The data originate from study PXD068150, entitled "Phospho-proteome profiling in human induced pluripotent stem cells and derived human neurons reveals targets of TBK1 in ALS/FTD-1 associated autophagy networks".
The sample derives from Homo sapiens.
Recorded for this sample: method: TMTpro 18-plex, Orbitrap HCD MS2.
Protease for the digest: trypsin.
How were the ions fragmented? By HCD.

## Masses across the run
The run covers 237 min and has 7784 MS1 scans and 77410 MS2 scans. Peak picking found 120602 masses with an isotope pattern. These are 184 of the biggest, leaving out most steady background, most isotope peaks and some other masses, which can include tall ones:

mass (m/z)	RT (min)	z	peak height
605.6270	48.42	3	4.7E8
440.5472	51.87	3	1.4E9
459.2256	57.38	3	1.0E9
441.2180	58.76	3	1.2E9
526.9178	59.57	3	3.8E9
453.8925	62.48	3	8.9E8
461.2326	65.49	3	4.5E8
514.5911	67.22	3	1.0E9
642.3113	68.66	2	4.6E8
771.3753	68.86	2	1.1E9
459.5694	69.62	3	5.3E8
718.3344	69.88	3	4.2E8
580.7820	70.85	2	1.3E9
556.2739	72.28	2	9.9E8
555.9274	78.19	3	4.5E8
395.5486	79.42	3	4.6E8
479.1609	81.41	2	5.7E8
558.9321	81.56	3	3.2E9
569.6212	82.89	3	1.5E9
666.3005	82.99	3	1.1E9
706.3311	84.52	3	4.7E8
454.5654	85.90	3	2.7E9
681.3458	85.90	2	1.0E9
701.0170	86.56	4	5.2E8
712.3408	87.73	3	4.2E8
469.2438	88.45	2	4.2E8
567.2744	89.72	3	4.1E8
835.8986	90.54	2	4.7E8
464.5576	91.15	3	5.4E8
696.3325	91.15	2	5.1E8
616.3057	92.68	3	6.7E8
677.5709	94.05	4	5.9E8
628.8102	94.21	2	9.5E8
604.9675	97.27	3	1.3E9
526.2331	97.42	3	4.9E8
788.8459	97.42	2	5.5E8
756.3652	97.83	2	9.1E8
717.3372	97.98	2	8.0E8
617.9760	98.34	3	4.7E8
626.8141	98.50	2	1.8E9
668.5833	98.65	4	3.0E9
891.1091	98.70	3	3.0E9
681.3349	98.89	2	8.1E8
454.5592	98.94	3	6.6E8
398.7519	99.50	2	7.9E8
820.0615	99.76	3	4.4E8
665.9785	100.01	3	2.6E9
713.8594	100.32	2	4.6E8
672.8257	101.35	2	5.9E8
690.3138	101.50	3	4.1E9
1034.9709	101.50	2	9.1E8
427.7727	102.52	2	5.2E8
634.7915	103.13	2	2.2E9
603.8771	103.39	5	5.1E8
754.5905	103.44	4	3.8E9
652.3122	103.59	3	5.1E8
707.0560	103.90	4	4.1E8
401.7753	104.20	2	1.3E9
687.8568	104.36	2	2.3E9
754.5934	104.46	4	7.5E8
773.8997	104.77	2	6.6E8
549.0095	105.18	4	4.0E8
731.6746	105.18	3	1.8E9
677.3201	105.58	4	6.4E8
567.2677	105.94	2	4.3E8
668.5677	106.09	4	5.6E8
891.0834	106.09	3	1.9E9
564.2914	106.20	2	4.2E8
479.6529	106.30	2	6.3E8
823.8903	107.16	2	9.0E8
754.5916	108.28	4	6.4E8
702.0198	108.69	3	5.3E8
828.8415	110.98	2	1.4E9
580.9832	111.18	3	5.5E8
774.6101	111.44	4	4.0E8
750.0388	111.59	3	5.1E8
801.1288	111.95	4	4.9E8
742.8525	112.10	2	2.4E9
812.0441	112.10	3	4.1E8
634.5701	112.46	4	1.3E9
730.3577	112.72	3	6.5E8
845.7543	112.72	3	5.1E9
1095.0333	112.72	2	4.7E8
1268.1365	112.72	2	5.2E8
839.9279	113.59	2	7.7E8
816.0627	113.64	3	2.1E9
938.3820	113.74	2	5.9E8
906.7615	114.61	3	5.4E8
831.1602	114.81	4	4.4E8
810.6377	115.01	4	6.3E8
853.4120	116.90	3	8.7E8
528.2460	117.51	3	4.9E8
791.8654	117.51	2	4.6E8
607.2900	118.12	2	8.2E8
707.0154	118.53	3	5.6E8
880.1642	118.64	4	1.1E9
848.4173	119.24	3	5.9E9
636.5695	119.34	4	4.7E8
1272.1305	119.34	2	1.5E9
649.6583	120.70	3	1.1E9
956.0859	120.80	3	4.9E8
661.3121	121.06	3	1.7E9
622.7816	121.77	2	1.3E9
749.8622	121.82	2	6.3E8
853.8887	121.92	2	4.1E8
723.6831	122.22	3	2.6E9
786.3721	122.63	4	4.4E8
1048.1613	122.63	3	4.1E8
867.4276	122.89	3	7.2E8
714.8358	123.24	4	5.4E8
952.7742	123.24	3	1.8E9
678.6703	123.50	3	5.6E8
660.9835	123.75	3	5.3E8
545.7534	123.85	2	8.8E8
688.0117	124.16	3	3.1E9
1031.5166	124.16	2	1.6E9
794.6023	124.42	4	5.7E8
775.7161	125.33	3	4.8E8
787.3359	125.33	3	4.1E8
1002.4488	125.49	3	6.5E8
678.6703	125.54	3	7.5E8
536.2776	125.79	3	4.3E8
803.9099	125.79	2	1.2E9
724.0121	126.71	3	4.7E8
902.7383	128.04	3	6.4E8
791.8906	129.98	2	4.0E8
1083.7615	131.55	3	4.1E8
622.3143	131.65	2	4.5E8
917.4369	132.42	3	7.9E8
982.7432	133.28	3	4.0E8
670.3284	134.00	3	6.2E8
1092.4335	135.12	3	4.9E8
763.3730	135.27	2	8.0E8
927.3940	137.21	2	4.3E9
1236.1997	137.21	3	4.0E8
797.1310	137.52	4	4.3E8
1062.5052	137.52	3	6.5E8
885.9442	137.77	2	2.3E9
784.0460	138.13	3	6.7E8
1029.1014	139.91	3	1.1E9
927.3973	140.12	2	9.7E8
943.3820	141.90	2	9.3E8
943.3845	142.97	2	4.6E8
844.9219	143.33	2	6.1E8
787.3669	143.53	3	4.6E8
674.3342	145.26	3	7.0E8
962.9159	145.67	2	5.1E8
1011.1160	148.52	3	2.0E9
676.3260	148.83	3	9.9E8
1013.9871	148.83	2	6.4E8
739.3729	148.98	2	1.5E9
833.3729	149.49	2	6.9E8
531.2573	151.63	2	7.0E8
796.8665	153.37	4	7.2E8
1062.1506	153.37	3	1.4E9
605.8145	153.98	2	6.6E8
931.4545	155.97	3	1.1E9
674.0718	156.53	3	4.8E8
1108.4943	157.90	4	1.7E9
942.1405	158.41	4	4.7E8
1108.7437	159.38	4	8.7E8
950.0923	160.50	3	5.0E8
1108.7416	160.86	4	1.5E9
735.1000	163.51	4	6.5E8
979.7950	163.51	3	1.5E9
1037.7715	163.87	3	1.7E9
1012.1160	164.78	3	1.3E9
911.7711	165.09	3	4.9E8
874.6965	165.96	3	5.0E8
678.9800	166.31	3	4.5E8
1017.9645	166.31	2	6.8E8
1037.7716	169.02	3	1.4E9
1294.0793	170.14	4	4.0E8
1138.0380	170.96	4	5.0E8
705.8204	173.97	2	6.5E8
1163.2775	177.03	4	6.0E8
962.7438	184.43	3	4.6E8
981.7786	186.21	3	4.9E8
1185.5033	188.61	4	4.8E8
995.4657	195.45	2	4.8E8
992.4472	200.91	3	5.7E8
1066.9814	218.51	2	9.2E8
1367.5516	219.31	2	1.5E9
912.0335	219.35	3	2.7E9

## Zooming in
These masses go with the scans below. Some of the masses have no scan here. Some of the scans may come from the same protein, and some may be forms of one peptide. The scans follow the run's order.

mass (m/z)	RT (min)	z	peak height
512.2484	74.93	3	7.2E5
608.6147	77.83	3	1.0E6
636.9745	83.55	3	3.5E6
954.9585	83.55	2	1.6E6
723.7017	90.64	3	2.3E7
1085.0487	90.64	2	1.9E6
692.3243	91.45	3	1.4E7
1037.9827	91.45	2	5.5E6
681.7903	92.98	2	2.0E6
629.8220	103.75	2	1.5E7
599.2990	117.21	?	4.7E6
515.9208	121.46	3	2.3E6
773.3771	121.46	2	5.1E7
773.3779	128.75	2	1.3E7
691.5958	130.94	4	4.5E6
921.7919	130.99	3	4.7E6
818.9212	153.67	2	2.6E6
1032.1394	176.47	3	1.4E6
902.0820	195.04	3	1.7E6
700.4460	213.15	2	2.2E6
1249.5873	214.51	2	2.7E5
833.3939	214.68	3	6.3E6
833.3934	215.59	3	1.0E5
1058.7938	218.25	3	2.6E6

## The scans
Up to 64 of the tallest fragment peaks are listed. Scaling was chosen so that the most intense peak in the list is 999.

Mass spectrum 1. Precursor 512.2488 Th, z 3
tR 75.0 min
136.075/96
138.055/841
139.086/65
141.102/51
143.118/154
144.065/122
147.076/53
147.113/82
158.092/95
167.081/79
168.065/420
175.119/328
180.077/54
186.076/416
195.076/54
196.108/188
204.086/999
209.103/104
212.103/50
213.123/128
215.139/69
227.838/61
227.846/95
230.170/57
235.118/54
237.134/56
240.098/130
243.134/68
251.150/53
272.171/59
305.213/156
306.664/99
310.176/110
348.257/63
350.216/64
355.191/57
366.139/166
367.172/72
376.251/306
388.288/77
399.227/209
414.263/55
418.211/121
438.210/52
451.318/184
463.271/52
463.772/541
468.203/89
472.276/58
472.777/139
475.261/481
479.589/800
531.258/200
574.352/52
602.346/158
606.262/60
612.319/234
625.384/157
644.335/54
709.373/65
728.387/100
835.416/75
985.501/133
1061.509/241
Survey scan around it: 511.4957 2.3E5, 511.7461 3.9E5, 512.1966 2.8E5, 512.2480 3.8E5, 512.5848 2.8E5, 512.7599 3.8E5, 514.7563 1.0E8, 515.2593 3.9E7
What each peak is: 158.092 -> y_1-NH3, 175.119 -> y_1, 305.213 -> tag ion, 306.664 -> y_6++, 348.257 -> a_1, 355.191 -> y_7++, 376.251 -> b_1, 418.211 -> y_9-H3PO4++, 475.261 -> y_5, 479.589 -> prec-H3PO4+++, 531.258 -> y_11-H3PO4++, 574.352 -> a_3, 602.346 -> b_3, 612.319 -> y_6, 709.373 -> y_7, 728.387 -> b_5-H3PO4, 835.416 -> y_9-H3PO4, 1061.509 -> y_11-H3PO4
Sequence: [TMTpro]-APEGS[Phospho]PHGGSVR
How sure: 0.99
Protein: Zinc finger protein 618 (ZNF618, Q5T7W0)

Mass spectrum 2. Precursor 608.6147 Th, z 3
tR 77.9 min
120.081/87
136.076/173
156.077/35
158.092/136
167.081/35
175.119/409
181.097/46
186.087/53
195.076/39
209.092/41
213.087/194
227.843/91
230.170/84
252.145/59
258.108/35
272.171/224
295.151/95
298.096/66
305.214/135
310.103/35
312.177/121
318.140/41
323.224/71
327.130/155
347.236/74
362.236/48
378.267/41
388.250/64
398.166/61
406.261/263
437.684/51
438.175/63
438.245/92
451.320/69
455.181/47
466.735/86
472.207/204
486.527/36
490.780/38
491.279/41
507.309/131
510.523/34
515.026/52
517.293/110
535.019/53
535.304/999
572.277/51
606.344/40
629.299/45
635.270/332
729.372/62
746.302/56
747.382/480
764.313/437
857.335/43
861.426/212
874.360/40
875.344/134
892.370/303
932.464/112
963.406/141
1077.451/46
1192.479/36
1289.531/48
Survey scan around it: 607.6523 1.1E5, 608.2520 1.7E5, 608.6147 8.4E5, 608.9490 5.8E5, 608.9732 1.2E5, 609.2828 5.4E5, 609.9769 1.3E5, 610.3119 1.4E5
What each peak is: 136.076 -> Imm-Y, 158.092 -> y_1-NH3, 175.119 -> y_1, 186.087 -> internal NA, 213.087 -> internal PD, 258.108 -> internal QE, 295.151 -> y_2-NH3, 298.096 -> internal C[Carbamidomethyl]H, 305.214 -> tag ion, 312.177 -> y_2, 318.140 -> y_4++, 327.130 -> internal PDN, 378.267 -> a_1, 398.166 -> y_9+++, 406.261 -> b_1, 437.684 -> y_6-H2O++, 438.175 -> y_6-NH3++, 455.181 -> y_3-NH3, 472.207 -> y_3, 507.309 -> a_2, 517.293 -> b_2-H2O, 535.304 -> b_2, 635.270 -> y_4, 729.372 -> b_4-H2O, 746.302 -> y_5-H2O, 747.382 -> b_4, 764.313 -> y_5, 861.426 -> b_5, 874.360 -> y_6-H2O, 875.344 -> y_6-NH3, 892.370 -> y_6, 932.464 -> b_6, 963.406 -> y_7, 1077.451 -> y_8, 1192.479 -> y_9, 1289.531 -> y_10
Sequence: [TMTpro]-TEPDNAQEYC[Carbamidomethyl]HR
How sure: 0.99
Protein: Zinc finger MYM-type protein 1 (ZMYM1, Q5SVZ6)

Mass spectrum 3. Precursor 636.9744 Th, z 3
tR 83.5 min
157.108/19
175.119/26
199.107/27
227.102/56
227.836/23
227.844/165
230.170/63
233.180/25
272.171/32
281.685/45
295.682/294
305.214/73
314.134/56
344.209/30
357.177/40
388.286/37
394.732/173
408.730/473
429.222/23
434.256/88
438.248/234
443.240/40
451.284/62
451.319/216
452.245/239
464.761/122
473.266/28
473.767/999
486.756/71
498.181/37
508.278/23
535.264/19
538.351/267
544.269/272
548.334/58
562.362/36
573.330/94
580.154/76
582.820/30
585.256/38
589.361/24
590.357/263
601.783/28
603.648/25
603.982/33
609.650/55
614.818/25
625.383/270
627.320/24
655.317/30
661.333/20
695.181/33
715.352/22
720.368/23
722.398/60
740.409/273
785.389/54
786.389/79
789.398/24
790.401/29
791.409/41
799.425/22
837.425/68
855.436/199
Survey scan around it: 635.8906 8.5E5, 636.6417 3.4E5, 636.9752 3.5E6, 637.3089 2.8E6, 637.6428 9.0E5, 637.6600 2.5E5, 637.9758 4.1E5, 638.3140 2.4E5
What each peak is: 199.107 -> internal PE-CO, 227.102 -> internal PE, 295.682 -> b_2++, 305.214 -> tag ion, 314.134 -> internal PES, 344.209 -> b_3++, 408.730 -> b_4++, 434.256 -> b_1, 443.240 -> b_5-H2O++, 451.319 -> y_1, 452.245 -> b_5++, 538.351 -> y_2, 562.362 -> a_2, 573.330 -> b_2-NH3, 580.154 -> internal PESC[Trioxidation]D, 585.256 -> b_7++, 590.357 -> b_2, 625.383 -> y_3, 695.181 -> internal PESC[Trioxidation]DD, 722.398 -> y_4-H2O, 740.409 -> y_4, 799.425 -> b_4-NH3, 837.425 -> y_5-H2O, 855.436 -> y_5
Sequence: [TMTpro]-ERPESC[Trioxidation]DDSSK[TMTpro]
How sure: 0.90
Protein: Neuron navigator 1 (NAV1, Q8NEY1)

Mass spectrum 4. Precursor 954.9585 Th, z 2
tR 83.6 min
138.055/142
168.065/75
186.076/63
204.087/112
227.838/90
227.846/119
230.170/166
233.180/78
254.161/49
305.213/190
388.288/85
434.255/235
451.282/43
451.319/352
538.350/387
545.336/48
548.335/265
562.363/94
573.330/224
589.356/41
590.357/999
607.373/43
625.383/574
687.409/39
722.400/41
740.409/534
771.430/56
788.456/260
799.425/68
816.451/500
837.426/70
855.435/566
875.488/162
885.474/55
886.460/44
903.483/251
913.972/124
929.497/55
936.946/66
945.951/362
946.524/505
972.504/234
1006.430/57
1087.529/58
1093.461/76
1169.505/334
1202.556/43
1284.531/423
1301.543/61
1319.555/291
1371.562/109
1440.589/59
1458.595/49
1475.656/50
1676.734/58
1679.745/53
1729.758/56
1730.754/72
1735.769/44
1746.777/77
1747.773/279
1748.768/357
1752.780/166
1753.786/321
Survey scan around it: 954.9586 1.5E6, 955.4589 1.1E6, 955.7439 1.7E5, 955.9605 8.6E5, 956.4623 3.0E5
The same neutral mass as scan 3, in a different charge state and at about the same time. Shared peaks include that scan's b_1, b_2, y_1, y_2, y_3, y_4 and y_5.
What each peak is: 254.161 -> internal RP, 305.213 -> tag ion, 434.255 -> b_1, 451.319 -> y_1, 538.350 -> y_2, 562.363 -> a_2, 573.330 -> b_2-NH3, 590.357 -> b_2, 607.373 -> y_3-H2O, 625.383 -> y_3, 687.409 -> b_3, 722.400 -> y_4-H2O, 740.409 -> y_4, 788.456 -> a_4, 799.425 -> b_4-NH3, 816.451 -> b_4, 837.426 -> y_5-H2O, 855.435 -> y_5, 875.488 -> a_5, 885.474 -> b_5-H2O, 886.460 -> b_5-NH3, 903.483 -> b_5, 945.951 -> prec-H2O++, 1006.430 -> y_6, 1093.461 -> y_7, 1169.505 -> b_7, 1284.531 -> b_8, 1301.543 -> y_9-H2O, 1319.555 -> y_9, 1371.562 -> b_9, 1440.589 -> b_10-H2O, 1458.595 -> b_10, 1475.656 -> y_10
Sequence: [TMTpro]-ERPESC[Trioxidation]DDSSK[TMTpro]
How sure: 0.90
Protein: Neuron navigator 1 (NAV1, Q8NEY1)

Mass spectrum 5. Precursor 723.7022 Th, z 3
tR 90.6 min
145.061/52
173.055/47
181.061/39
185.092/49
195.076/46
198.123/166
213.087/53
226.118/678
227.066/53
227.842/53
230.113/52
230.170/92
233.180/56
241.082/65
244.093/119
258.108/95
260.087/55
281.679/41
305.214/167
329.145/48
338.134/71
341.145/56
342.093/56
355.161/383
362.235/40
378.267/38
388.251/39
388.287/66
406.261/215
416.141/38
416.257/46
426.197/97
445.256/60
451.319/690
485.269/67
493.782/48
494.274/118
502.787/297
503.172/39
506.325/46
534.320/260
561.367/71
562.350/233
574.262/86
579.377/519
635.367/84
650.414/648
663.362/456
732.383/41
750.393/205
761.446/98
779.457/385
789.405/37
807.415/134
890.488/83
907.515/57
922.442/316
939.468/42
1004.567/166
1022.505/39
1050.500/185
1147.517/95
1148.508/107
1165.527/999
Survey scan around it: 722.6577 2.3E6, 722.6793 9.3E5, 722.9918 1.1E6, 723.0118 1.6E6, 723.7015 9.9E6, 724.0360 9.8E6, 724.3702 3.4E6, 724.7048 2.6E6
What each peak is: 145.061 -> internal SG, 173.055 -> internal GD, 185.092 -> internal DP-CO, 198.123 -> internal PQ-CO, 213.087 -> internal DP, 226.118 -> internal PQ, 230.113 -> internal QE-CO, 244.093 -> internal DQ, 258.108 -> internal QE, 260.087 -> internal SGD, 281.679 -> y_2-NH3++, 305.214 -> tag ion, 329.145 -> internal QEA, 341.145 -> internal QDP, 355.161 -> internal PQE, 378.267 -> a_1, 406.261 -> b_1, 416.141 -> internal GDQD, 426.197 -> internal PQEA, 445.256 -> y_5-H2O++, 451.319 -> y_1, 493.782 -> y_6-H2O++, 494.274 -> y_6-NH3++, 502.787 -> y_6++, 506.325 -> a_2, 534.320 -> b_2, 561.367 -> y_2-H2O, 562.350 -> y_2-NH3, 579.377 -> y_2, 635.367 -> a_3, 650.414 -> y_3, 663.362 -> b_3, 732.383 -> b_4-H2O, 750.393 -> b_4, 761.446 -> y_4-H2O, 779.457 -> y_4, 789.405 -> b_5-H2O, 807.415 -> b_5, 890.488 -> y_5-NH3, 907.515 -> y_5, 922.442 -> b_6, 1004.567 -> y_6, 1022.505 -> a_7, 1050.500 -> b_7, 1147.517 -> b_8-H2O, 1148.508 -> b_8-NH3, 1165.527 -> b_8
Sequence: [TMTpro]-TQESGDQDPQEAQK[TMTpro]
How sure: 0.99
Protein: Ladinin-1 (LAD1, O00515)

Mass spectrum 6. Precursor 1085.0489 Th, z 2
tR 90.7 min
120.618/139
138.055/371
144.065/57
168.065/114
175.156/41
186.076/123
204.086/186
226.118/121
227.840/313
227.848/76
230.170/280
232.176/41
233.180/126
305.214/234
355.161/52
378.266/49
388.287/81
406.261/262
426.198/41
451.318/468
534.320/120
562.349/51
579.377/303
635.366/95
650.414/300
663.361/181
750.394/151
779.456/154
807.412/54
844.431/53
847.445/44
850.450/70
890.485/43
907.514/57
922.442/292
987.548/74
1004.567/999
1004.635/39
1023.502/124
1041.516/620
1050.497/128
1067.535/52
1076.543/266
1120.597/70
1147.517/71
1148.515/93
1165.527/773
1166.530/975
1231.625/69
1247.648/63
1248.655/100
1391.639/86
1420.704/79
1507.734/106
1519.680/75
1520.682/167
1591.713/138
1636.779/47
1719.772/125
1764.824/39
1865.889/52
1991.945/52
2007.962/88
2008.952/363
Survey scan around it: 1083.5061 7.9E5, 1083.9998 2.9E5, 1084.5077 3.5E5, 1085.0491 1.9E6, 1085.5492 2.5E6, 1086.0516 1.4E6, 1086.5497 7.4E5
The same neutral mass as scan 5, at another charge and at about the same time. Shared peaks include scan 5's b_7, b_8, y_1, y_2, y_3, y_4, y_5 and y_6.
What each peak is: 226.118 -> internal PQ, 305.214 -> tag ion, 355.161 -> internal PQE, 378.266 -> a_1, 406.261 -> b_1, 426.198 -> internal PQEA, 451.318 -> y_1, 534.320 -> b_2, 562.349 -> y_2-NH3, 579.377 -> y_2, 635.366 -> a_3, 650.414 -> y_3, 663.361 -> b_3, 750.394 -> b_4, 779.456 -> y_4, 807.412 -> b_5, 890.485 -> y_5-NH3, 907.514 -> y_5, 922.442 -> b_6, 987.548 -> y_6-NH3, 1004.567 -> y_6, 1050.497 -> b_7, 1076.543 -> prec-NH3++, 1147.517 -> b_8-H2O, 1148.515 -> b_8-H2O M+1, 1165.527 -> b_8, 1166.530 -> b_8 M+1, 1247.648 -> y_8, 1519.680 -> b_11
Sequence: [TMTpro]-TQESGDQDPQEAQK[TMTpro]
How sure: 0.99
Protein: Ladinin-1 (LAD1, O00515)

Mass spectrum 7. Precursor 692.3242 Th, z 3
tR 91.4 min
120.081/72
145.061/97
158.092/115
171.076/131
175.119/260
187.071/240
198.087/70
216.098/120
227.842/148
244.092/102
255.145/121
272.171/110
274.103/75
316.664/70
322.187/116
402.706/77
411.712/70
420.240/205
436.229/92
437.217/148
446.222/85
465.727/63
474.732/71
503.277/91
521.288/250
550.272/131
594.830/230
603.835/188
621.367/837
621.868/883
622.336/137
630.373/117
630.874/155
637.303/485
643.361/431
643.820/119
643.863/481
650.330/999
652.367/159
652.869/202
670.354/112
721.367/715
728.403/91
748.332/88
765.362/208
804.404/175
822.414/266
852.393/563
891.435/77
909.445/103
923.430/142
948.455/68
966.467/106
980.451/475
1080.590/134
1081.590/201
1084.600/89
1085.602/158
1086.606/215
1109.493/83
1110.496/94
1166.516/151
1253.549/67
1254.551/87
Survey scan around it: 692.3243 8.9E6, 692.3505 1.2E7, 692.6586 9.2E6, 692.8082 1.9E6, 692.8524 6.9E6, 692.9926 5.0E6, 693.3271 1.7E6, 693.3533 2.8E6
What each peak is: 120.081 -> Imm-F, 145.061 -> internal SG, 158.092 -> y_1-NH3, 175.119 -> y_1, 187.071 -> internal GE, 198.087 -> internal SQ-H2O, 216.098 -> internal SQ, 244.092 -> internal GEG, 274.103 -> internal SGE, 322.187 -> y_2, 420.240 -> b_1, 436.229 -> y_3, 503.277 -> b_2-H2O, 521.288 -> b_2, 550.272 -> y_4, 622.336 -> a_3, 637.303 -> y_5, 650.330 -> b_3, 721.367 -> b_4, 748.332 -> y_6-NH3, 765.362 -> y_6, 804.404 -> b_5-H2O, 822.414 -> b_5, 852.393 -> y_7, 891.435 -> b_6-H2O, 909.445 -> b_6, 923.430 -> y_8, 948.455 -> b_7-H2O, 966.467 -> b_7, 980.451 -> y_9, 1109.493 -> y_10, 1110.496 -> y_10 M+1, 1166.516 -> y_11, 1253.549 -> y_12, 1254.551 -> y_12 M+1
Sequence: [TMTpro]-DTEATSGEGASQSNNFR
How sure: 0.99
Protein: Zinc finger protein 618 (ZNF618, Q5T7W0)

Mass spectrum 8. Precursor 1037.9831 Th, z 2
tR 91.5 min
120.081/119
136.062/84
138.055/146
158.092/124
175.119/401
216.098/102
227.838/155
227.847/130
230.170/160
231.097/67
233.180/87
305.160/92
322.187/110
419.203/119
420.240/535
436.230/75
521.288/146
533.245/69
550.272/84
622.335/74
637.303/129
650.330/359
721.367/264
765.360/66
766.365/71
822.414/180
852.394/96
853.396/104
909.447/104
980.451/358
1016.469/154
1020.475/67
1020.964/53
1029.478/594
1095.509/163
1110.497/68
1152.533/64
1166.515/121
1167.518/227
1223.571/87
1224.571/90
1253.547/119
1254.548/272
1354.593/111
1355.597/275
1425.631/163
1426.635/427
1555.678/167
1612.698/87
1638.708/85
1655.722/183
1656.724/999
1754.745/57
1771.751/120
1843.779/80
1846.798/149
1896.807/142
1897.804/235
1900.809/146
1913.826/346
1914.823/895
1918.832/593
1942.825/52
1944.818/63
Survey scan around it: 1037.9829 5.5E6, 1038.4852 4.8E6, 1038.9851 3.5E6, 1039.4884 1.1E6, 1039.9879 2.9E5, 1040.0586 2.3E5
The same neutral mass as scan 7, at another charge and at about the same time. The peaks in common include that scan's y_3, y_4, y_5, y_6, y_7, y_9, y_11 and y_12.
What each peak is: 120.081 -> Imm-F, 158.092 -> y_1-NH3, 175.119 -> y_1, 216.098 -> internal SQ, 231.097 -> internal TE, 305.160 -> y_2-NH3, 322.187 -> y_2, 419.203 -> y_3-NH3, 420.240 -> b_1, 436.230 -> y_3, 521.288 -> b_2, 533.245 -> y_4-NH3, 550.272 -> y_4, 622.335 -> a_3, 637.303 -> y_5, 650.330 -> b_3, 721.367 -> b_4, 765.360 -> y_6, 822.414 -> b_5, 852.394 -> y_7, 853.396 -> y_7 M+1, 909.447 -> b_6, 980.451 -> y_9, 1095.509 -> b_8, 1152.533 -> b_9, 1166.515 -> y_11, 1223.571 -> b_10, 1224.571 -> b_10 M+1, 1253.547 -> y_12, 1354.593 -> y_13, 1425.631 -> y_14, 1638.708 -> y_16-NH3, 1655.722 -> y_16
Sequence: [TMTpro]-DTEATSGEGASQSNNFR
How sure: 0.99
Protein: Zinc finger protein 618 (ZNF618, Q5T7W0)

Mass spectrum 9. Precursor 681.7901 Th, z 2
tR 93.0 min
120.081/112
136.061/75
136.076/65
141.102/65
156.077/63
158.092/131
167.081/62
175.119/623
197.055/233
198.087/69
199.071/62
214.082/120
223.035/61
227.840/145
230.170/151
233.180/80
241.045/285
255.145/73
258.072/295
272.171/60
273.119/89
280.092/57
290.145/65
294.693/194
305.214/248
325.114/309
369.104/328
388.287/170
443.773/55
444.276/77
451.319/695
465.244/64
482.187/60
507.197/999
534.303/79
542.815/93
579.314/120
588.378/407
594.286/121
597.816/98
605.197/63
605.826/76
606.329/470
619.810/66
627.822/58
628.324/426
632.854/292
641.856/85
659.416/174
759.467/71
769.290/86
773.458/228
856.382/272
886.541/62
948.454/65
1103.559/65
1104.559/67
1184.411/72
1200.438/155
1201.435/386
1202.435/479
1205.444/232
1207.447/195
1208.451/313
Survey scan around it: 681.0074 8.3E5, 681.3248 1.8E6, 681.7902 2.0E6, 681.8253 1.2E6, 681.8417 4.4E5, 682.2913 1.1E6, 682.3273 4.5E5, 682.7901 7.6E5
What each peak is: 120.081 -> Imm-F, 158.092 -> y_1-NH3, 175.119 -> y_1, 273.119 -> y_2-NH3, 290.145 -> y_2, 305.214 -> tag ion, 465.244 -> b_1, 507.197 -> y_4, 594.286 -> b_2, 605.197 -> y_5-NH3, 769.290 -> y_6, 856.382 -> b_4
Sequence: [TMTpro]-C[Carbamidomethyl]EFDGC[Carbamidomethyl]DR
How sure: 0.99
Protein: Zinc finger protein ZIC 5 (ZIC5, Q96T25)

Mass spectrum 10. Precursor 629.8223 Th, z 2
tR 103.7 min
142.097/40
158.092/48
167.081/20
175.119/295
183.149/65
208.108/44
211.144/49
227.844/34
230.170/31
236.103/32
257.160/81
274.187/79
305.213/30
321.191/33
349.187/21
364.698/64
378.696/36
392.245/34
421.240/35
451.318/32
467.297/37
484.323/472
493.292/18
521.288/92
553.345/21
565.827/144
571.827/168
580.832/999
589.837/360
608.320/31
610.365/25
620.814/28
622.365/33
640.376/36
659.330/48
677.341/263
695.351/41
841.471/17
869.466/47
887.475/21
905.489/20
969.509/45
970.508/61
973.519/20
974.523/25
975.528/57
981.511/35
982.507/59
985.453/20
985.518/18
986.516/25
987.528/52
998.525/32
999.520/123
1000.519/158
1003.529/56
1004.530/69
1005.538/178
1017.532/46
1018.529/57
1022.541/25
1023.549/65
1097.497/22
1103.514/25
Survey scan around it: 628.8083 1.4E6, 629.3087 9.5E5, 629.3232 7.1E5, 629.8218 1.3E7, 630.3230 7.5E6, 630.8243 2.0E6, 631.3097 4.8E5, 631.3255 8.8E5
What each peak is: 158.092 -> y_1-NH3, 175.119 -> y_1, 183.149 -> internal PI-CO, 211.144 -> internal PI, 257.160 -> y_2-NH3, 274.187 -> y_2, 305.213 -> tag ion, 392.245 -> b_1, 467.297 -> y_4-NH3, 484.323 -> y_4, 493.292 -> a_2, 521.288 -> b_2, 553.345 -> y_5-H3PO4, 580.832 -> prec-H3PO4++, 608.320 -> b_3, 620.814 -> prec-H2O++, 640.376 -> y_6-H3PO4, 677.341 -> b_4-H3PO4, 887.475 -> b_6-H3PO4, 985.453 -> b_6
Sequence: [TMTpro]-SESS[Phospho]PIVR
How sure: 0.99
Protein: Centromere protein C (CENPC, Q03188)

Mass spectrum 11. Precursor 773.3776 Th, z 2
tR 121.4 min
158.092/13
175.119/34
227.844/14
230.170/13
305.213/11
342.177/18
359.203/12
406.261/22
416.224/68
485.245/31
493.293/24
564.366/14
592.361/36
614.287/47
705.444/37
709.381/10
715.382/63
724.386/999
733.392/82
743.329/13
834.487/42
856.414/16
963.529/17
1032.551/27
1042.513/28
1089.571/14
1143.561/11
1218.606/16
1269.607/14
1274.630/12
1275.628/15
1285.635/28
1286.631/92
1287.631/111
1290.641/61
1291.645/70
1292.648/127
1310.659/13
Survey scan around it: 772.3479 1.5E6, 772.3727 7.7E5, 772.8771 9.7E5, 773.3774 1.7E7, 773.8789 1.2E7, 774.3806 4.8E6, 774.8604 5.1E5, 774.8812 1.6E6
What each peak is: 158.092 -> y_1-NH3, 175.119 -> y_1, 305.213 -> tag ion, 342.177 -> y_3-NH3, 359.203 -> y_3, 406.261 -> b_1, 416.224 -> y_4, 485.245 -> y_5-H3PO4, 493.293 -> b_2, 564.366 -> a_3, 592.361 -> b_3, 614.287 -> y_6-H3PO4, 705.444 -> b_4, 724.386 -> prec-H3PO4++, 743.329 -> y_7-H3PO4, 834.487 -> b_5, 856.414 -> y_8-H3PO4, 963.529 -> b_6, 1032.551 -> b_7-H3PO4, 1042.513 -> y_10-H3PO4, 1089.571 -> b_8-H3PO4
Sequence: [TMTpro]-TSVLEES[Phospho]GPSR
How sure: 0.99
Protein: Centromere protein C (CENPC, Q03188)

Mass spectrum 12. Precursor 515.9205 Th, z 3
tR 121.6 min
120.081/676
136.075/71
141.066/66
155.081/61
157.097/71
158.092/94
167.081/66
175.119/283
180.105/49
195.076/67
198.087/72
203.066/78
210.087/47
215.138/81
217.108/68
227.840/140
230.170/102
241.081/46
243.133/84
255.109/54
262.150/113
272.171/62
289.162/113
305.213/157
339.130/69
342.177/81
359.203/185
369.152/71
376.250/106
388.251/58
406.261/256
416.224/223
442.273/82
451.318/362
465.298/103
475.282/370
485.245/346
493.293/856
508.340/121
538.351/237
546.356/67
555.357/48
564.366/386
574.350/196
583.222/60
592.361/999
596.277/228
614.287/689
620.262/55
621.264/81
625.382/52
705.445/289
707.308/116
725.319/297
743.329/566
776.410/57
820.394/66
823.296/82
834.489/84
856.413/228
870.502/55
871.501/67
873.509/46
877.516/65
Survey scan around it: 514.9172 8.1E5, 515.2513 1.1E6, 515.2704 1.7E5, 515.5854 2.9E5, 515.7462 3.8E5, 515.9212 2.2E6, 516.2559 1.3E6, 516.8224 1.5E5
Same neutral mass as scan 11, in a different charge state and at about the same time. Recurring here: scan 11's b_1, b_2, b_3, b_4, b_5, y_1, y_3 and y_4.
What each peak is: 155.081 -> internal GP, 158.092 -> y_1-NH3, 175.119 -> y_1, 180.105 -> y_3++, 215.138 -> internal LE-CO, 243.133 -> internal LE, 262.150 -> y_2, 305.213 -> tag ion, 342.177 -> y_3-NH3, 359.203 -> y_3, 406.261 -> b_1, 416.224 -> y_4, 465.298 -> a_2, 475.282 -> b_2-H2O, 485.245 -> y_5-H3PO4, 493.293 -> b_2, 564.366 -> a_3, 574.350 -> b_3-H2O, 583.222 -> y_5, 592.361 -> b_3, 614.287 -> y_6-H3PO4, 705.445 -> b_4, 743.329 -> y_7-H3PO4, 823.296 -> y_7-H2O, 834.489 -> b_5, 856.413 -> y_8-H3PO4
Sequence: [TMTpro]-TSVLEES[Phospho]GPSR
How sure: 0.99
Protein: Centromere protein C (CENPC, Q03188)

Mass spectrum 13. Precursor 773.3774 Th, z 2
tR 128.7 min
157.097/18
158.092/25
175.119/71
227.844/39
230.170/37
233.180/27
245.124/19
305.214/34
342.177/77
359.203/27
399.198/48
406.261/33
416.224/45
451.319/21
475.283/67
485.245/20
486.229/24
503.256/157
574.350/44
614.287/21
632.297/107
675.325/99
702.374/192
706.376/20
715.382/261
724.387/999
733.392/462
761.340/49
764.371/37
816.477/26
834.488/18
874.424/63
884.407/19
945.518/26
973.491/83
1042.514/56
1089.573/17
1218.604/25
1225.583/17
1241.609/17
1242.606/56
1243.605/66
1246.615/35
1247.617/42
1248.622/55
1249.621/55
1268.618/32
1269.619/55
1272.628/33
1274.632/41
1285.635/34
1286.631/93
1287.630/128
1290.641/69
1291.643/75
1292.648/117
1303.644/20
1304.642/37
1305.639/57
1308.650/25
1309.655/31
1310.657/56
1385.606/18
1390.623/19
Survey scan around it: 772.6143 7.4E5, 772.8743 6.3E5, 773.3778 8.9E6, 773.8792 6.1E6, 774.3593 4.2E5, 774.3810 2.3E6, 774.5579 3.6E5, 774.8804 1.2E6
The same precursor as scan 11, but 7 min later. A modification may sit on another residue here, which would move the fragments between the two sites. Recurring here: that scan's b_1, y_1, y_3 and y_4.
What each peak is: 158.092 -> y_1-NH3, 175.119 -> y_1, 245.124 -> y_2-NH3, 305.214 -> tag ion, 342.177 -> y_3-NH3, 359.203 -> y_3, 399.198 -> y_4-NH3, 406.261 -> b_1, 416.224 -> y_4, 475.283 -> b_2-H3PO4, 485.245 -> y_5-H2O, 486.229 -> y_5-NH3, 503.256 -> y_5, 574.350 -> b_3-H3PO4, 614.287 -> y_6-H2O, 632.297 -> y_6, 724.387 -> prec-H3PO4++, 761.340 -> y_7, 764.371 -> prec-H2O++, 816.477 -> b_5-H3PO4, 874.424 -> y_8, 945.518 -> b_6-H3PO4, 973.491 -> y_9, 1042.514 -> y_10-H3PO4, 1089.573 -> b_8-H3PO4
Sequence: [TMTpro]-TS[Phospho]VLEESGPSR
How sure: 0.99
Protein: Centromere protein C (CENPC, Q03188)

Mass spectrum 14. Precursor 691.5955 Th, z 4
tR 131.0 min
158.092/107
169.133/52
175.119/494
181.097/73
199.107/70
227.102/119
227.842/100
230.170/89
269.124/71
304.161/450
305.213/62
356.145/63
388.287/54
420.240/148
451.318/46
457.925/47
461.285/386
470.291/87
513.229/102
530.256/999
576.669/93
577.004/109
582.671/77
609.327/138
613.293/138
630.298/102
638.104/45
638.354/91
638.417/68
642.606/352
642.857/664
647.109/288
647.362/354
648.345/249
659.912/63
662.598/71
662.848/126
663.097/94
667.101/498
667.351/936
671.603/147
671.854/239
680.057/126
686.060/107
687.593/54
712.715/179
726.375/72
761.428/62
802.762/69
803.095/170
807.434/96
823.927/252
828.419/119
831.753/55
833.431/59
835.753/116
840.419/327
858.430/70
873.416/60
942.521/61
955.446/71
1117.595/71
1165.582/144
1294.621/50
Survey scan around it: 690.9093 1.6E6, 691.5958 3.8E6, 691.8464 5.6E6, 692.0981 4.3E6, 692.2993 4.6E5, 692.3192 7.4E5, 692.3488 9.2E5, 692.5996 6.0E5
What each peak is: 158.092 -> y_1-NH3, 175.119 -> y_1, 199.107 -> internal EP-CO, 227.102 -> internal EP, 304.161 -> y_2, 305.213 -> tag ion, 356.145 -> internal PEE, 420.240 -> b_1, 457.925 -> b_6+++, 461.285 -> b_3-H3PO4++, 513.229 -> y_4-NH3, 530.256 -> y_4, 609.327 -> b_10+++, 613.293 -> y_5-H3PO4, 667.101 -> prec-H3PO4++++, 667.351 -> prec-H3PO4++++ M+1, 726.375 -> y_6-H3PO4, 823.927 -> y_14-H3PO4++, 840.419 -> y_7-H3PO4, 955.446 -> y_8-H3PO4, 1165.582 -> y_10-H3PO4, 1294.621 -> y_11-H3PO4
Sequence: [TMTpro]-DK[TMTpro]S[Phospho]PVREPIDNLT[Phospho]PEER
How sure: 0.99
Protein: RNA-binding protein 39 (RBM39, Q14498)

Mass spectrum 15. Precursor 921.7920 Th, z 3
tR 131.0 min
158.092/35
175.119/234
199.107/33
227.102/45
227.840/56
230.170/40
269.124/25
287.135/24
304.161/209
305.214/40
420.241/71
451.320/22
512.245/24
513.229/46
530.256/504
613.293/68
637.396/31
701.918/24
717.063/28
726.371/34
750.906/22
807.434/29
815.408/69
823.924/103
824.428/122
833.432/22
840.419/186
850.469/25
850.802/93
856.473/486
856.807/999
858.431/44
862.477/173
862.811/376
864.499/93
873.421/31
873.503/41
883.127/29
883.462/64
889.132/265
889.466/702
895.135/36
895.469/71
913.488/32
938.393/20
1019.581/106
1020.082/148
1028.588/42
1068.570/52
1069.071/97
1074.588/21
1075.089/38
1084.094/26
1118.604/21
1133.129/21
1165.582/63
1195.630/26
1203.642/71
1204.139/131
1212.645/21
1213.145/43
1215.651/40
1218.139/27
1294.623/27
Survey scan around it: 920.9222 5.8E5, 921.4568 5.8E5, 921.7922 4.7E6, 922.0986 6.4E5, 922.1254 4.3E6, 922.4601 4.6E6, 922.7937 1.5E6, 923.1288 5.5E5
Same neutral mass as scan 14, in a different charge state and at about the same time. The peaks in common include that scan's b_1, y_1, y_2 and y_4.
What each peak is: 158.092 -> y_1-NH3, 175.119 -> y_1, 287.135 -> y_2-NH3, 304.161 -> y_2, 305.214 -> tag ion, 420.241 -> b_1, 512.245 -> y_4-H2O, 513.229 -> y_4-NH3, 530.256 -> y_4, 613.293 -> y_5-H3PO4, 637.396 -> b_6-H3PO4++, 701.918 -> b_7-H3PO4++, 726.371 -> y_6-H3PO4, 750.906 -> b_7++, 823.924 -> y_14-H3PO4++, 824.428 -> y_14-H3PO4++ M+1, 840.419 -> y_7-H3PO4, 864.499 -> b_10-H3PO4++, 889.132 -> prec-H3PO4+++, 889.466 -> prec-H3PO4+++ M+1, 913.488 -> b_10++, 938.393 -> y_7, 1068.570 -> b_13-H3PO4++, 1069.071 -> b_13-H3PO4++ M+1, 1165.582 -> y_10-H3PO4, 1215.651 -> b_5, 1294.623 -> y_11-H3PO4
Sequence: [TMTpro]-DK[TMTpro]S[Phospho]PVREPIDNLT[Phospho]PEER
How sure: 0.99
Protein: RNA-binding protein 39 (RBM39, Q14498)

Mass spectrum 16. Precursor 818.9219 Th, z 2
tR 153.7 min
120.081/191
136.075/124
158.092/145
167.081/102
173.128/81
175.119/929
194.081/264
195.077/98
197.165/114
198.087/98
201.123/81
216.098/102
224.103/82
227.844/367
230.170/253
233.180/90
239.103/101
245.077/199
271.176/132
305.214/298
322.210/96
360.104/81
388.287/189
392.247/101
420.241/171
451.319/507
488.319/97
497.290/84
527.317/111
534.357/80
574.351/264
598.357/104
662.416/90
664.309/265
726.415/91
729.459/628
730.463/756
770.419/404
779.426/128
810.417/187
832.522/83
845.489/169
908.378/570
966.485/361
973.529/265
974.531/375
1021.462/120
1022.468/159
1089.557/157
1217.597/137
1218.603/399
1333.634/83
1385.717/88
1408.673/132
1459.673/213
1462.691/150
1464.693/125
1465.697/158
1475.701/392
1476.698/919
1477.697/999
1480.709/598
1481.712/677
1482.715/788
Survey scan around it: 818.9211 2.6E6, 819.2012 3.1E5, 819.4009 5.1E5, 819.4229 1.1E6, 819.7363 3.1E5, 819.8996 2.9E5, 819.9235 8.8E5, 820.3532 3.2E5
What each peak is: 158.092 -> y_1-NH3, 175.119 -> y_1, 271.176 -> y_2-NH3, 305.214 -> tag ion, 360.104 -> internal DED, 392.247 -> a_1, 420.241 -> b_1, 488.319 -> y_4, 664.309 -> b_3, 729.459 -> y_6, 908.378 -> b_5, 973.529 -> y_8, 1021.462 -> b_6, 1217.597 -> y_10
Sequence: [TMTpro]-DEDEDIQSILR
How sure: 0.99
Protein: Ladinin-1 (LAD1, O00515)

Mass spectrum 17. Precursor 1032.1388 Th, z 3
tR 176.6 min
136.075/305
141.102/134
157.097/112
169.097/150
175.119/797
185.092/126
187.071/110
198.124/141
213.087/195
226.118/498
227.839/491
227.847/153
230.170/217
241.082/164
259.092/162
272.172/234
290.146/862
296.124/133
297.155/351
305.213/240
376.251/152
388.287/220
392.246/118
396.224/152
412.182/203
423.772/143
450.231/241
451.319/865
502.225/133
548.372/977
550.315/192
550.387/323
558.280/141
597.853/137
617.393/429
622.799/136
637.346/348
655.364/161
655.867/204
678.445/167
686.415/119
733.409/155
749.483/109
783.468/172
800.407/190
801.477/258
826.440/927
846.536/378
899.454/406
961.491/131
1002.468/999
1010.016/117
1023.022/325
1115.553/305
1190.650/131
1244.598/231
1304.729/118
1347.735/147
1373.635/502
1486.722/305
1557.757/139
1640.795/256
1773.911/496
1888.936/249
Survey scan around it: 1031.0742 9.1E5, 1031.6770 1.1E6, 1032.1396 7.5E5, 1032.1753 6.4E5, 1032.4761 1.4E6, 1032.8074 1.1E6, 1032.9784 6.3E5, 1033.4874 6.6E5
What each peak is: 136.075 -> Imm-Y, 305.213 -> tag ion, 392.246 -> b_1, 450.231 -> y_5++, 451.319 -> y_1, 548.372 -> y_2, 550.315 -> b_3, 617.393 -> y_3-H3PO4, 637.346 -> b_4, 800.407 -> b_5, 801.477 -> y_5-H3PO4, 899.454 -> y_5, 1002.468 -> b_7, 1115.553 -> b_8, 1244.598 -> b_9, 1373.635 -> b_10, 1486.722 -> b_11, 1557.757 -> b_12, 1640.795 -> b_13-H2O
Sequence: [TMTpro]-SASSYSDIEEIATPDS[Phospho]SAPSS[Phospho]PK[TMTpro]
How sure: 0.45
Other contenders: [TMTpro]-SASSYSDIEEIATPDSS[Phospho]APSS[Phospho]PK[TMTpro], probability 0.35; [TMTpro]-SASSYSDIEEIAT[Phospho]PDSSAPSS[Phospho]PK[TMTpro], probability 0.15
Protein: Neuron navigator 1 (NAV1, Q8NEY1)

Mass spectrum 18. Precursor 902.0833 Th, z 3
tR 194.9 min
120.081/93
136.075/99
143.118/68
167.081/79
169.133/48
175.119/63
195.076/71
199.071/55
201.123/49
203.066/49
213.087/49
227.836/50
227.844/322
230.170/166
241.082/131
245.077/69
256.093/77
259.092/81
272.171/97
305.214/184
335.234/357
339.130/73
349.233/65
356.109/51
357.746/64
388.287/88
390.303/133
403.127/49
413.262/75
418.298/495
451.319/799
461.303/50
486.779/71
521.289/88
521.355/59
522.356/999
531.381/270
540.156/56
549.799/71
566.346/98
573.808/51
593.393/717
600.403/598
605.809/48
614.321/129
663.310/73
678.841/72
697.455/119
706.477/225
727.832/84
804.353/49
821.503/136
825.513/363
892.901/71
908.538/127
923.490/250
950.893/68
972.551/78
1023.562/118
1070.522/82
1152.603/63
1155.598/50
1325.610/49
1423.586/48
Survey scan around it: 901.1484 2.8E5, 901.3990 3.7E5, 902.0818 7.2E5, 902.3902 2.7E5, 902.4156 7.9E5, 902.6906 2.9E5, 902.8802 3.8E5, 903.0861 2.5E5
What each peak is: 203.066 -> internal DS, 241.082 -> internal EE-H2O, 245.077 -> internal ED, 259.092 -> internal EE, 305.214 -> tag ion, 390.303 -> a_1, 418.298 -> b_1, 451.319 -> y_1, 522.356 -> y_2, 531.381 -> b_2, 593.393 -> y_3, 600.403 -> b_3-H3PO4, 697.455 -> b_4-H3PO4, 706.477 -> y_4, 821.503 -> y_5, 825.513 -> b_5-H3PO4, 908.538 -> y_6, 923.490 -> b_5, 972.551 -> b_6-H3PO4, 1023.562 -> y_7, 1070.522 -> b_6, 1152.603 -> y_8, 1325.610 -> b_9-H3PO4, 1423.586 -> b_9
Sequence: [TMTpro]-LLS[Phospho]PQM[Oxidation]S[Phospho]GEEEDSDLAAK[TMTpro]
How sure: 0.99
Protein: Huntingtin (HTT, P42858)

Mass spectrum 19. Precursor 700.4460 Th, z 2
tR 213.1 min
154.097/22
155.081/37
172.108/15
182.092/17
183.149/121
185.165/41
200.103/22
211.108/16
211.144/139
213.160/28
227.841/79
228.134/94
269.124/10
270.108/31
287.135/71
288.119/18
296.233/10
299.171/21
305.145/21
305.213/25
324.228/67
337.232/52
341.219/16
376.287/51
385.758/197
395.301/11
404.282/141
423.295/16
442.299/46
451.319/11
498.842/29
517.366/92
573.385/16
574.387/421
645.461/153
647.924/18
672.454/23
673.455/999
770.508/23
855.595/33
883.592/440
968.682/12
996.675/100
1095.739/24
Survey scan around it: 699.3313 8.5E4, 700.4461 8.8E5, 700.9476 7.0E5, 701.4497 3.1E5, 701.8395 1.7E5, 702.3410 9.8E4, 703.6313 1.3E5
What each peak is: 172.108 -> internal QA-CO, 183.149 -> internal PI-CO, 185.165 -> internal IV-CO, 200.103 -> internal QA, 211.144 -> internal PI, 213.160 -> internal IV, 228.134 -> internal VQ, 287.135 -> y_3-H2O, 288.119 -> y_3-NH3, 299.171 -> internal VQA, 305.145 -> y_3, 305.213 -> tag ion, 324.228 -> internal PII, 341.219 -> internal IVQ, 376.287 -> a_1, 404.282 -> b_1, 423.295 -> internal VPII, 517.366 -> b_2, 574.387 -> b_3, 645.461 -> a_4, 673.455 -> b_4, 770.508 -> b_5, 855.595 -> a_6, 883.592 -> b_6, 968.682 -> a_7, 996.675 -> b_7, 1095.739 -> b_8
Sequence: [TMTpro]-VLGVPIIVQAS
How sure: 0.99
Protein: RNA-binding protein 39 (RBM39, Q14498)

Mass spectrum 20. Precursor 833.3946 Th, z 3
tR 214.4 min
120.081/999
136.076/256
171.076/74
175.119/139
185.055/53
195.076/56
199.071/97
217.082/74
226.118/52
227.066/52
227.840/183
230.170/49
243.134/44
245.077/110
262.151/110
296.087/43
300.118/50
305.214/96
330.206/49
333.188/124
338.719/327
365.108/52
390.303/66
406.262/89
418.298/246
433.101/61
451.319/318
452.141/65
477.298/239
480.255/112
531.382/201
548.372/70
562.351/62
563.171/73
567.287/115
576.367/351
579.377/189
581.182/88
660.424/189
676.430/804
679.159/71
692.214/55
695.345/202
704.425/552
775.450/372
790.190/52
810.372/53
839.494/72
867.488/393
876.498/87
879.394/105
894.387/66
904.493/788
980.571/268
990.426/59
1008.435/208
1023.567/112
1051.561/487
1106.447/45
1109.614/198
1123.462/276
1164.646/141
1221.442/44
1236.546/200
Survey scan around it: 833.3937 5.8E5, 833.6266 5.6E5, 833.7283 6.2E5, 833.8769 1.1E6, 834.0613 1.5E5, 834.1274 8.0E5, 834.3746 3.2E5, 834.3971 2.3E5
What each peak is: 120.081 -> Imm-F, 175.119 -> y_1, 217.082 -> internal ED-CO, 227.066 -> internal ED-H2O, 243.134 -> internal IE, 245.077 -> internal ED, 262.151 -> y_2, 305.214 -> tag ion, 333.188 -> y_3, 390.303 -> a_1, 418.298 -> b_1, 480.255 -> y_4, 531.382 -> b_2, 567.287 -> y_5, 660.424 -> b_3, 695.345 -> y_6, 775.450 -> b_4, 810.372 -> y_7, 876.498 -> a_5, 879.394 -> y_8-H3PO4, 904.493 -> b_5, 1008.435 -> y_9-H3PO4, 1023.567 -> a_6, 1051.561 -> b_6, 1123.462 -> y_10-H3PO4, 1164.646 -> b_7, 1221.442 -> y_10, 1236.546 -> y_11-H3PO4
Sequence: [TMTpro]-LIEDEFIIDES[Phospho]DQSFASR
How sure: 0.99
Protein: Centromere protein C (CENPC, Q03188)

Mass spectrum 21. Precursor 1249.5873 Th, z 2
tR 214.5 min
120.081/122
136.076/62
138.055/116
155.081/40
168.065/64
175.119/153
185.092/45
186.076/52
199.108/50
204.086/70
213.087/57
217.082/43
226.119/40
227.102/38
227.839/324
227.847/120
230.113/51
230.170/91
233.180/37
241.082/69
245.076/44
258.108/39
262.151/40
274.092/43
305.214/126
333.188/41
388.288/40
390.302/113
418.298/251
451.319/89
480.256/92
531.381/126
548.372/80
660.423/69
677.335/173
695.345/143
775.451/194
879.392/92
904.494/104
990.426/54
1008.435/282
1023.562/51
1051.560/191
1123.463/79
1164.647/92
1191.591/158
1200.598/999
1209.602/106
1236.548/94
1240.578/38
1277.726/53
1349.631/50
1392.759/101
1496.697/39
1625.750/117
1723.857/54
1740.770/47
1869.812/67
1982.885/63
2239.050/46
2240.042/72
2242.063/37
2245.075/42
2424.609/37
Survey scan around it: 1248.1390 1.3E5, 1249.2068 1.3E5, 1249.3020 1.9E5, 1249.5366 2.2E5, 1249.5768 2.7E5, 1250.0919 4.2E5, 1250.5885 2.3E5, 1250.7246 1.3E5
The same neutral mass as scan 20, in a different charge state and at about the same time. A modification may sit on another residue here, which would move the fragments between the two sites. Recurring here: scan 20's b_4, b_5, b_6, b_7, y_1, y_2, y_3 and y_4.
What each peak is: 120.081 -> Imm-F, 175.119 -> y_1, 217.082 -> internal ES, 245.076 -> internal ED, 262.151 -> y_2, 305.214 -> tag ion, 333.188 -> y_3, 390.302 -> a_1, 418.298 -> b_1, 480.256 -> y_4, 531.381 -> b_2, 660.423 -> b_3, 677.335 -> y_6-H3PO4, 775.451 -> b_4, 879.392 -> y_8-H3PO4, 904.494 -> b_5, 1008.435 -> y_9-H3PO4, 1023.562 -> a_6, 1051.560 -> b_6, 1123.463 -> y_10-H3PO4, 1164.647 -> b_7, 1200.598 -> prec-H3PO4++, 1236.548 -> y_11-H3PO4, 1240.578 -> prec-H2O++, 1277.726 -> b_8, 1349.631 -> y_12-H3PO4, 1392.759 -> b_9, 1496.697 -> y_13-H3PO4, 1625.750 -> y_14-H3PO4, 1723.857 -> b_12, 1740.770 -> y_15-H3PO4, 1869.812 -> y_16-H3PO4, 1982.885 -> y_17-H3PO4
Sequence: [TMTpro]-LIEDEFIIDESDQS[Phospho]FASR
How sure: 0.70
Other contenders: [TMTpro]-LIEDEFIIDES[Phospho]DQSFASR, probability 0.25
Protein: Centromere protein C (CENPC, Q03188)

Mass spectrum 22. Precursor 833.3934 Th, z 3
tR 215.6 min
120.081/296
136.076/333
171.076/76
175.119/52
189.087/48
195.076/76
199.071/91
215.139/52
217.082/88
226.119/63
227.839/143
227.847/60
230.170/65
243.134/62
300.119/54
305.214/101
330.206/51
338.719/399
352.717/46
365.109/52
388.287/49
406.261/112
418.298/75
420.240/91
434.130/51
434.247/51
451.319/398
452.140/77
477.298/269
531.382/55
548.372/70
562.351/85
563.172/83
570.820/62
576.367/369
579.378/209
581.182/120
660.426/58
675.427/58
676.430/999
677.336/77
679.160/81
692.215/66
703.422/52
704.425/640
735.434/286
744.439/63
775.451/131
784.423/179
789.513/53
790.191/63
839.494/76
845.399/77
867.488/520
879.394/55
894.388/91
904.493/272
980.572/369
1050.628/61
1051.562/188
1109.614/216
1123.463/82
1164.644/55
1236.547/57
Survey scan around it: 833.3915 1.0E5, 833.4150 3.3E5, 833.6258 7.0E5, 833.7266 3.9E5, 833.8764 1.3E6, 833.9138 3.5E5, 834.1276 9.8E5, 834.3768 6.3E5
The same precursor as scan 20. A modification may sit on another residue here, which would move the fragments between the two sites. The peaks in common include that scan's b_1, b_2, b_3, b_4, b_5, b_6, b_7 and y_1.
What each peak is: 120.081 -> Imm-F, 175.119 -> y_1, 305.214 -> tag ion, 418.298 -> b_1, 531.382 -> b_2, 660.426 -> b_3, 677.336 -> y_6-H3PO4, 775.451 -> b_4, 879.394 -> y_8-H3PO4, 904.493 -> b_5, 1051.562 -> b_6, 1123.463 -> y_10-H3PO4, 1164.644 -> b_7, 1236.547 -> y_11-H3PO4
Sequence: [TMTpro]-LIEDEFIIDESDQS[Phospho]FASR
How sure: 0.60
Other contenders: [TMTpro]-LIEDEFIIDES[Phospho]DQSFASR, probability 0.20; [TMTpro]-LIEDEFIIDESDQSFAS[Phospho]R, probability 0.15
Protein: Centromere protein C (CENPC, Q03188)

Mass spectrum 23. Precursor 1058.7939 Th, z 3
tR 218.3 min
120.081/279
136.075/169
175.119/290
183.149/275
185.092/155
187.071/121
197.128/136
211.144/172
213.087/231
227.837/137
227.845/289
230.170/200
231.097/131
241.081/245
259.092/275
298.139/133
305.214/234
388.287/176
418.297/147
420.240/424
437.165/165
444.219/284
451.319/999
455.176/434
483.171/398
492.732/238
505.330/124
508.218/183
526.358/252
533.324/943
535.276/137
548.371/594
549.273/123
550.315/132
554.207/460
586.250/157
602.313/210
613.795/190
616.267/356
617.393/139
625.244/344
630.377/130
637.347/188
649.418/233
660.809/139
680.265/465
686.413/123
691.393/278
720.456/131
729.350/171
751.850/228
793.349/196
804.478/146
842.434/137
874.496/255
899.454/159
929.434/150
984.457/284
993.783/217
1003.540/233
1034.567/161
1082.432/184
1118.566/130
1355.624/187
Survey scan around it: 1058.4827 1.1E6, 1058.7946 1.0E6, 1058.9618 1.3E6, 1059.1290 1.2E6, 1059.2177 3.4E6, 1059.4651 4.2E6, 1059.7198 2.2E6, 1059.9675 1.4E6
What each peak is: 136.075 -> Imm-Y, 305.214 -> tag ion, 451.319 -> y_1, 548.371 -> y_2, 550.315 -> b_3, 617.393 -> y_3-H3PO4, 637.347 -> b_4, 899.454 -> y_5, 984.457 -> b_7-H3PO4, 1082.432 -> b_7, 1355.624 -> b_10-H3PO4
Sequence: [TMTpro]-SASSYS[Phospho]DIEEIATPDS[Phospho]SAPSS[Phospho]PK[TMTpro]
How sure: 0.25
Other contenders: [TMTpro]-SASSYS[Phospho]DIEEIAT[Phospho]PDSSAPSS[Phospho]PK[TMTpro], probability 0.20; [TMTpro]-SASSYS[Phospho]DIEEIATPDSS[Phospho]APSS[Phospho]PK[TMTpro], probability 0.20
Protein: Neuron navigator 1 (NAV1, Q8NEY1), if the peptide is right

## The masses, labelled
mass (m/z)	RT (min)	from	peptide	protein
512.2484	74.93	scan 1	[TMTpro]-APEGS[Phospho]PHGGSVR	ZNF618
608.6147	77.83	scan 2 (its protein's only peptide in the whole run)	[TMTpro]-TEPDNAQEYC[Carbamidomethyl]HR	ZMYM1 (rests on one peptide)
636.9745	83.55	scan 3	[TMTpro]-ERPESC[Trioxidation]DDSSK[TMTpro]	NAV1
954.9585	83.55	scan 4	[TMTpro]-ERPESC[Trioxidation]DDSSK[TMTpro]	NAV1
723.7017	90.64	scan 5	[TMTpro]-TQESGDQDPQEAQK[TMTpro]	LAD1
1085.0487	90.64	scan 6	[TMTpro]-TQESGDQDPQEAQK[TMTpro]	LAD1
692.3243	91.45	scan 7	[TMTpro]-DTEATSGEGASQSNNFR	ZNF618
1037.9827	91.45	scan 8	[TMTpro]-DTEATSGEGASQSNNFR	ZNF618
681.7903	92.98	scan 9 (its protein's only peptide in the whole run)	[TMTpro]-C[Carbamidomethyl]EFDGC[Carbamidomethyl]DR	ZIC5 (rests on one peptide)
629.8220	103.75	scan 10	[TMTpro]-SESS[Phospho]PIVR	CENPC
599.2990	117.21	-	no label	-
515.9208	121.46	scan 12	[TMTpro]-TSVLEES[Phospho]GPSR	CENPC
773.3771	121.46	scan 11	[TMTpro]-TSVLEES[Phospho]GPSR	CENPC
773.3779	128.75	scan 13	[TMTpro]-TS[Phospho]VLEESGPSR	CENPC
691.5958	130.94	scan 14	[TMTpro]-DK[TMTpro]S[Phospho]PVREPIDNLT[Phospho]PEER	RBM39
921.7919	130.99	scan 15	[TMTpro]-DK[TMTpro]S[Phospho]PVREPIDNLT[Phospho]PEER	RBM39
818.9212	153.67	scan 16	[TMTpro]-DEDEDIQSILR	LAD1
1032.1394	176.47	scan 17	[TMTpro]-SASSYSDIEEIATPDS[Phospho]SAPSS[Phospho]PK[TMTpro] (site uncertain)	NAV1
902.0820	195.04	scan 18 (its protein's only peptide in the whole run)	[TMTpro]-LLS[Phospho]PQM[Oxidation]S[Phospho]GEEEDSDLAAK[TMTpro]	HTT (rests on one peptide)
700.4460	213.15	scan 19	[TMTpro]-VLGVPIIVQAS	RBM39
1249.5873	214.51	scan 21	[TMTpro]-LIEDEFIIDESDQS[Phospho]FASR (site uncertain)	CENPC
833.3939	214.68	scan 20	[TMTpro]-LIEDEFIIDES[Phospho]DQSFASR	CENPC
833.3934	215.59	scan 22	[TMTpro]-LIEDEFIIDESDQS[Phospho]FASR (site uncertain)	CENPC
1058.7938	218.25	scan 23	[TMTpro]-SASSYS[Phospho]DIEEIATPDS[Phospho]SAPSS[Phospho]PK[TMTpro] (only a guess)	NAV1, if the peptide is right

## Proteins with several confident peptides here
- Scans 1, 7 and 8: 2 peptides of Zinc finger protein 618 (ZNF618, Q5T7W0). These scans cover residues 116-127 and 171-187 of its 954 residues.
- Scans 3, 4 and 17: 2 peptides of Neuron navigator 1 (NAV1, Q8NEY1). These scans cover residues 503-513 and 1233-1255 of its 1877 residues. Scan 23 may belong here too.
- Scans 5, 6 and 16: 2 peptides of Ladinin-1 (LAD1, O00515). These scans cover residues 80-90 and 482-495 of its 517 residues.
- Scans 10, 11, 12, 13, 20, 21 and 22: 3 peptides of Centromere protein C (CENPC, Q03188). These scans cover residues 274-281, 298-315 and 678-688 of its 943 residues.
- Scans 14, 15 and 19: 2 peptides of RNA-binding protein 39 (RBM39, Q14498). These scans cover residues 134-150 and 218-228 of its 530 residues.